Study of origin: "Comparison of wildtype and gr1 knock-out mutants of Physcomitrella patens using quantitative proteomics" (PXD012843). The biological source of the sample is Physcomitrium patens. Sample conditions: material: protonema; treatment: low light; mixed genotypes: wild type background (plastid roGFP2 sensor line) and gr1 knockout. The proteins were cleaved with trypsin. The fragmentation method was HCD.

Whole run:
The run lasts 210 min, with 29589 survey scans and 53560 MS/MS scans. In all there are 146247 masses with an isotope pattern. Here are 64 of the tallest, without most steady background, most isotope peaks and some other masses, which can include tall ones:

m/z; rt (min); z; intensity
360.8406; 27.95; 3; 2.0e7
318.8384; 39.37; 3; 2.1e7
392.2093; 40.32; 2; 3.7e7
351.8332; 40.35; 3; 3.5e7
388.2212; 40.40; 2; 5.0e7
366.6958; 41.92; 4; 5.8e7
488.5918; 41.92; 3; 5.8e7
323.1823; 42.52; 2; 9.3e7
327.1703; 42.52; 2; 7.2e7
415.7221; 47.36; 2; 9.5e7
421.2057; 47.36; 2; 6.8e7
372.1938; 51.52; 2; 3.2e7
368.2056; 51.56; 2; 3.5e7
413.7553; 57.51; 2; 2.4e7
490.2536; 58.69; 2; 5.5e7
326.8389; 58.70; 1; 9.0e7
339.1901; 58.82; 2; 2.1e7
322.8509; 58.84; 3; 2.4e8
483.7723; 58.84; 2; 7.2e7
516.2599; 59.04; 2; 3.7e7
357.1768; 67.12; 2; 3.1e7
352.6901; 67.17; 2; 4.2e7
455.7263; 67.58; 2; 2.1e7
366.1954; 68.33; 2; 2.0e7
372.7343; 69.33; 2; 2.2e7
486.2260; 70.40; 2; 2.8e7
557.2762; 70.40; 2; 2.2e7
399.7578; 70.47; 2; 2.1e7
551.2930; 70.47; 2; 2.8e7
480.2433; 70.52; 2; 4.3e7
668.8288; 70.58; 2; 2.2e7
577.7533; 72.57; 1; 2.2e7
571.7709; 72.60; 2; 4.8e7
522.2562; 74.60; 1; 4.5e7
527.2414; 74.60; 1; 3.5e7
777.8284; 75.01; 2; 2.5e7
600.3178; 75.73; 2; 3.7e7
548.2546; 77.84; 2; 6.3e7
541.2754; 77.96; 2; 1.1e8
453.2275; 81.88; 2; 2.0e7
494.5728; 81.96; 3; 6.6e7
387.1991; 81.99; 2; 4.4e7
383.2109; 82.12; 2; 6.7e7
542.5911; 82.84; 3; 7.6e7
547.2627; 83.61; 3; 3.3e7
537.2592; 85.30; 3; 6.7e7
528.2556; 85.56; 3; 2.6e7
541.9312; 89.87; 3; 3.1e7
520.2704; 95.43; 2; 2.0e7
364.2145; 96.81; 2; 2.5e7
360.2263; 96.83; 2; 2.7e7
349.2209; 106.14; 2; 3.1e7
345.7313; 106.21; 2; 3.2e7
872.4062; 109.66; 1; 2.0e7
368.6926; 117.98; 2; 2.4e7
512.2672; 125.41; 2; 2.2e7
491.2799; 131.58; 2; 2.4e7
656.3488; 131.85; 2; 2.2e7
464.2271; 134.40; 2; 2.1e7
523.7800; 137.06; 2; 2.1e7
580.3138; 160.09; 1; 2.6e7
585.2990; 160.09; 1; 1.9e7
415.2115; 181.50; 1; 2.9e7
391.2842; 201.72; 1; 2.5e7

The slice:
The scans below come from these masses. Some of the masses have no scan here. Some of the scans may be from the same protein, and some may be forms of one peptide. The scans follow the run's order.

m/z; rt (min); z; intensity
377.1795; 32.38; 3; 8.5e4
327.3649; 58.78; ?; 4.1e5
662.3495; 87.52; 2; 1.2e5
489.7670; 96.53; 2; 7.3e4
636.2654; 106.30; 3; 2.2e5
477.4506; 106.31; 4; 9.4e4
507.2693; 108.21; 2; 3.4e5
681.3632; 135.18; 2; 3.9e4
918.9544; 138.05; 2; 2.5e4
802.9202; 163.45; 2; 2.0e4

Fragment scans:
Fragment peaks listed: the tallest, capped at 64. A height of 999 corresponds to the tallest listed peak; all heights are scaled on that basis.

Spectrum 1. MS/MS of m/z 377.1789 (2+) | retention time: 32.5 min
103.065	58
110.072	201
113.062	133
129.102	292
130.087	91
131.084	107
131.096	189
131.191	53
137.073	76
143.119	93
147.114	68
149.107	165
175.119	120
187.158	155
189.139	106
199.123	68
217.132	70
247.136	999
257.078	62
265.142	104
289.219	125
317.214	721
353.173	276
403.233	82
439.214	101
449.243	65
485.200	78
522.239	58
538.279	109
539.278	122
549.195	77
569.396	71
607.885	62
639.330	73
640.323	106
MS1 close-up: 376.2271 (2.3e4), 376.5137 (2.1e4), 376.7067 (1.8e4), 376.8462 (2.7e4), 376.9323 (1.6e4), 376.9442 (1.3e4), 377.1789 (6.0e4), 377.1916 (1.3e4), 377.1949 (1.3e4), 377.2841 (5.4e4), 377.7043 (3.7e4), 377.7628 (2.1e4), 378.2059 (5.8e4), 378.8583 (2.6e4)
Possible identities: unidentified

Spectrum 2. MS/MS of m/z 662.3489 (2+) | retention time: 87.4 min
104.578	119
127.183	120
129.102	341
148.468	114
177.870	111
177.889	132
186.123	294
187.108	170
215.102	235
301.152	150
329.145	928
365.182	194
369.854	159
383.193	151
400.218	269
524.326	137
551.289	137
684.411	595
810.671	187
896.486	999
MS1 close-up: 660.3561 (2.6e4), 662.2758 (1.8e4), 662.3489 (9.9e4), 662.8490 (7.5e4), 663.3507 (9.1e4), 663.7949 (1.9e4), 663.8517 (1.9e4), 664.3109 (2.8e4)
Possible identities:
1. VDGGVDAKGRGHR, 90%
Fragment annotation:
104.578	119	?
127.183	120	?
129.102	341	?
148.468	114	?
177.870	111	?
177.889	132	?
186.123	294	int. KG
187.108	170	a(2)
215.102	235	b(2)
301.152	150	a(4)
329.145	928	b(4)
365.182	194	?
369.854	159	?
383.193	151	?
400.218	269	?
524.326	137	?
551.289	137	?
684.411	595	?
810.671	187	?
896.486	999	y(8)

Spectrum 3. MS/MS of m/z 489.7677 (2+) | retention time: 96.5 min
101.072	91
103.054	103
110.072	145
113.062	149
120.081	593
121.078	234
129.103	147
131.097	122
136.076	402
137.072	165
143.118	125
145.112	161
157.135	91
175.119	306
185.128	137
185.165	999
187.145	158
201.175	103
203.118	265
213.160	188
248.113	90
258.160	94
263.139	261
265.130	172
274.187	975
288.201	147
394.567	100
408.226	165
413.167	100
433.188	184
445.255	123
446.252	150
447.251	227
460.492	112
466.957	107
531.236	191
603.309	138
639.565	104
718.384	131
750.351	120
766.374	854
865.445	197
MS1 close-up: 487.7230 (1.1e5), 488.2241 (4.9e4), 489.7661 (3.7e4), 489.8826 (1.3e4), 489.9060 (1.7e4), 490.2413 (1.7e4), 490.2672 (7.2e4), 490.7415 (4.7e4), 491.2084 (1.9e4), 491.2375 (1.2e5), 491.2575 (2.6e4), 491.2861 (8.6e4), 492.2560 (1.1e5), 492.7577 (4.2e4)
Possible identities:
1. IVYDVDVR, 99%
Fragment annotation:
101.072	91	?
103.054	103	?
110.072	145	?
113.062	149	?
120.081	593	?
121.078	234	?
129.103	147	?
131.097	122	?
136.076	402	imm. Y
137.072	165	?
143.118	125	?
145.112	161	?
157.135	91	?
175.119	306	y(1)
185.128	137	?
185.165	999	a(2)
187.145	158	?
201.175	103	?
203.118	265	?
213.160	188	b(2)
248.113	90	?
258.160	94	?
263.139	261	int. VY
265.130	172	?
274.187	975	y(2)
288.201	147	?
394.567	100	?
408.226	165	?
413.167	100	?
433.188	184	?
445.255	123	?
446.252	150	?
447.251	227	?
460.492	112	?
466.957	107	?
531.236	191	?
603.309	138	y(5)
639.565	104	?
718.384	131	?
750.351	120	?
766.374	854	y(6)
865.445	197	y(7)

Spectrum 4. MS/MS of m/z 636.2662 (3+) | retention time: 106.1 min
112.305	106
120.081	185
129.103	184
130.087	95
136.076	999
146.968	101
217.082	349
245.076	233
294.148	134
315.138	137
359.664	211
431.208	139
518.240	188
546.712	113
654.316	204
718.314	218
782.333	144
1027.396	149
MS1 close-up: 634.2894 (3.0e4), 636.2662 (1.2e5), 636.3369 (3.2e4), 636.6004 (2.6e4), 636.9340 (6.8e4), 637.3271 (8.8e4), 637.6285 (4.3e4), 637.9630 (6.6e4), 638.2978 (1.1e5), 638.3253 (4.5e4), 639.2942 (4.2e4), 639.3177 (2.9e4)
Possible identities:
1. DEDKFFEDYAESHM[+15.9949]K, 90%
Fragment annotation:
112.305	106	?
120.081	185	imm. F
129.103	184	y(1)-H2O
130.087	95	y(1)-NH3
136.076	999	imm. Y
146.968	101	?
217.082	349	a(2)
245.076	233	b(2)
294.148	134	y(2)
315.138	137	y(5)-H2O(2+)
359.664	211	y(6)(2+)
431.208	139	y(3)
518.240	188	y(4)
546.712	113	?
654.316	204	y(6)-CH4SO
718.314	218	y(6)
782.333	144	b(6)
1027.396	149	?

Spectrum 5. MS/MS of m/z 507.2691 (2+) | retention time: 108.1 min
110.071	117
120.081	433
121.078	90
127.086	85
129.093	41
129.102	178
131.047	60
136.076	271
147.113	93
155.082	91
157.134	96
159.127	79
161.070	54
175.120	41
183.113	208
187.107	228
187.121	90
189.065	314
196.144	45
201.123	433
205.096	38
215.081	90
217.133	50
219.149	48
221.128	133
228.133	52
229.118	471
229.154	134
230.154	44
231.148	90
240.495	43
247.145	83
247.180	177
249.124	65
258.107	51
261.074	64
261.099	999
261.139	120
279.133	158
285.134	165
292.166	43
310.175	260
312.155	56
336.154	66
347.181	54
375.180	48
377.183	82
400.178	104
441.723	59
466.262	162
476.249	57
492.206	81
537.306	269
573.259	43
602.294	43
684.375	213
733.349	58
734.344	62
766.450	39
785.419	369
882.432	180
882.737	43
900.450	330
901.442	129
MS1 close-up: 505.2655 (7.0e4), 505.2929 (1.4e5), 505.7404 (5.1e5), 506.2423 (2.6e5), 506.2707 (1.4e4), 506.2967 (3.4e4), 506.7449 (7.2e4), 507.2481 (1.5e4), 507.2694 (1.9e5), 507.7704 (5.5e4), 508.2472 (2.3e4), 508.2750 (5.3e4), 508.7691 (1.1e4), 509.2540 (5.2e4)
Possible identities:
1. LDTFAGVYK, 99%
Fragment annotation:
110.071	117	?
120.081	433	imm. F
121.078	90	?
127.086	85	?
129.093	41	?
129.102	178	y(1)-H2O
131.047	60	?
136.076	271	imm. Y
147.113	93	y(1)
155.082	91	?
157.134	96	?
159.127	79	?
161.070	54	?
175.120	41	?
183.113	208	?
187.107	228	?
187.121	90	?
189.065	314	?
196.144	45	?
201.123	433	a(2)
205.096	38	?
215.081	90	?
217.133	50	?
219.149	48	?
221.128	133	int. TF-CO
228.133	52	int. AGV
229.118	471	b(2)
229.154	134	?
230.154	44	?
231.148	90	?
240.495	43	?
247.145	83	?
247.180	177	?
249.124	65	int. TF
258.107	51	?
261.074	64	?
261.099	999	?
261.139	120	?
279.133	158	?
285.134	165	?
292.166	43	y(2)-H2O
310.175	260	y(2)
312.155	56	b(3)-H2O
336.154	66	?
347.181	54	?
375.180	48	?
377.183	82	int. TFAG
400.178	104	?
441.723	59	y(8)-H2O(2+)
466.262	162	y(4)
476.249	57	?
492.206	81	?
537.306	269	y(5)
573.259	43	?
602.294	43	?
684.375	213	y(6)
733.349	58	?
734.344	62	?
766.450	39	?
785.419	369	y(7)
882.432	180	y(8)-H2O
882.737	43	?
900.450	330	y(8)
901.442	129	?

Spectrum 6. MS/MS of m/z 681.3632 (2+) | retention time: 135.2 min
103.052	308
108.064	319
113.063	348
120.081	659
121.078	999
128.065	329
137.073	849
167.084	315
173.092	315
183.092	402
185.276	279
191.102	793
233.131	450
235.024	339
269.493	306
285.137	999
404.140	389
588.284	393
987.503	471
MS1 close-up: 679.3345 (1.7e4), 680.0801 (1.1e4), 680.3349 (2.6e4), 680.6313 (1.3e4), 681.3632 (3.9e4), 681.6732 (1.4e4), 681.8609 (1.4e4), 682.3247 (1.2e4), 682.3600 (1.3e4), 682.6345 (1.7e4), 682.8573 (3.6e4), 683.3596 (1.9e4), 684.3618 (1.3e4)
Possible identities: unidentified

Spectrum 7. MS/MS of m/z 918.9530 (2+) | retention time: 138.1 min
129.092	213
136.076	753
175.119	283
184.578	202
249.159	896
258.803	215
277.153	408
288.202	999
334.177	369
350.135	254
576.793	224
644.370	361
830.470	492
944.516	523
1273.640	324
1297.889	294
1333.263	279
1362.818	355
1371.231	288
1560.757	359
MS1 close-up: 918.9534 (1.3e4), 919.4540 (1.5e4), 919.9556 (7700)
Possible identities:
1. IYGETDDVNSVQLDIR, 99%
Fragment annotation:
129.092	213	?
136.076	753	imm. Y
175.119	283	y(1)
184.578	202	?
249.159	896	a(2)
258.803	215	?
277.153	408	b(2)
288.202	999	y(2)
334.177	369	b(3)
350.135	254	int. YGE
576.793	224	?
644.370	361	y(5)
830.470	492	y(7)
944.516	523	y(8)
1273.640	324	y(11)
1297.889	294	?
1333.263	279	?
1362.818	355	?
1371.231	288	?
1560.757	359	y(14)

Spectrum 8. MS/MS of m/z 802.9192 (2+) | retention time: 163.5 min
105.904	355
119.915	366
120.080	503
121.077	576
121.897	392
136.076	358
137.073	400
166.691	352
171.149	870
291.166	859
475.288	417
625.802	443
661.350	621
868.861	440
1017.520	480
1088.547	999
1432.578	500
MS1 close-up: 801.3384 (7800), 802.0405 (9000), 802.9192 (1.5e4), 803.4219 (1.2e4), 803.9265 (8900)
Possible identities:
1. VVNGFADQIADALSGK, 90%
Fragment annotation:
105.904	355	?
119.915	366	?
120.080	503	imm. F
121.077	576	?
121.897	392	?
136.076	358	?
137.073	400	?
166.691	352	?
171.149	870	a(2)
291.166	859	y(3)
475.288	417	y(5)
625.802	443	?
661.350	621	y(7)
868.861	440	?
1017.520	480	y(10)
1088.547	999	y(11)
1432.578	500	?

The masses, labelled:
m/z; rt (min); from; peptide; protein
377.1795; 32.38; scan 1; unknown; -
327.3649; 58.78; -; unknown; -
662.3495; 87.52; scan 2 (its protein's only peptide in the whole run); VDGGVDAKGRGHR; non-specific serine/threonine protein kinase (A0A2K1JCJ7) (rests on one peptide)
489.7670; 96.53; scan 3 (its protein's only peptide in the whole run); IVYDVDVR; Enhancer of mRNA-decapping protein 4 WD40 repeat region domain-containing protein (A0A7I4CE10) (rests on one peptide)
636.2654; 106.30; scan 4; DEDKFFEDYAESHM[+15.9949]K; L-ascorbate peroxidase (A0A7I4C0D3)
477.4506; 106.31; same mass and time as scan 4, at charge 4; DEDKFFEDYAESHM[+15.9949]K; L-ascorbate peroxidase (A0A7I4C0D3)
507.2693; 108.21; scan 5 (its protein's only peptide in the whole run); LDTFAGVYK; 40S ribosomal protein S7 (A9SXW3) (rests on one peptide)
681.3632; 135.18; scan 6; unknown; -
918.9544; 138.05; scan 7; IYGETDDVNSVQLDIR; Magnesium-protoporphyrin IX methyltransferase C-terminal domain-containing protein (A0A2K1JS35)
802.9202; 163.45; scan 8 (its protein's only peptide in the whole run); VVNGFADQIADALSGK; DUF4419 domain-containing protein (A0A2K1KMV6) (rests on one peptide)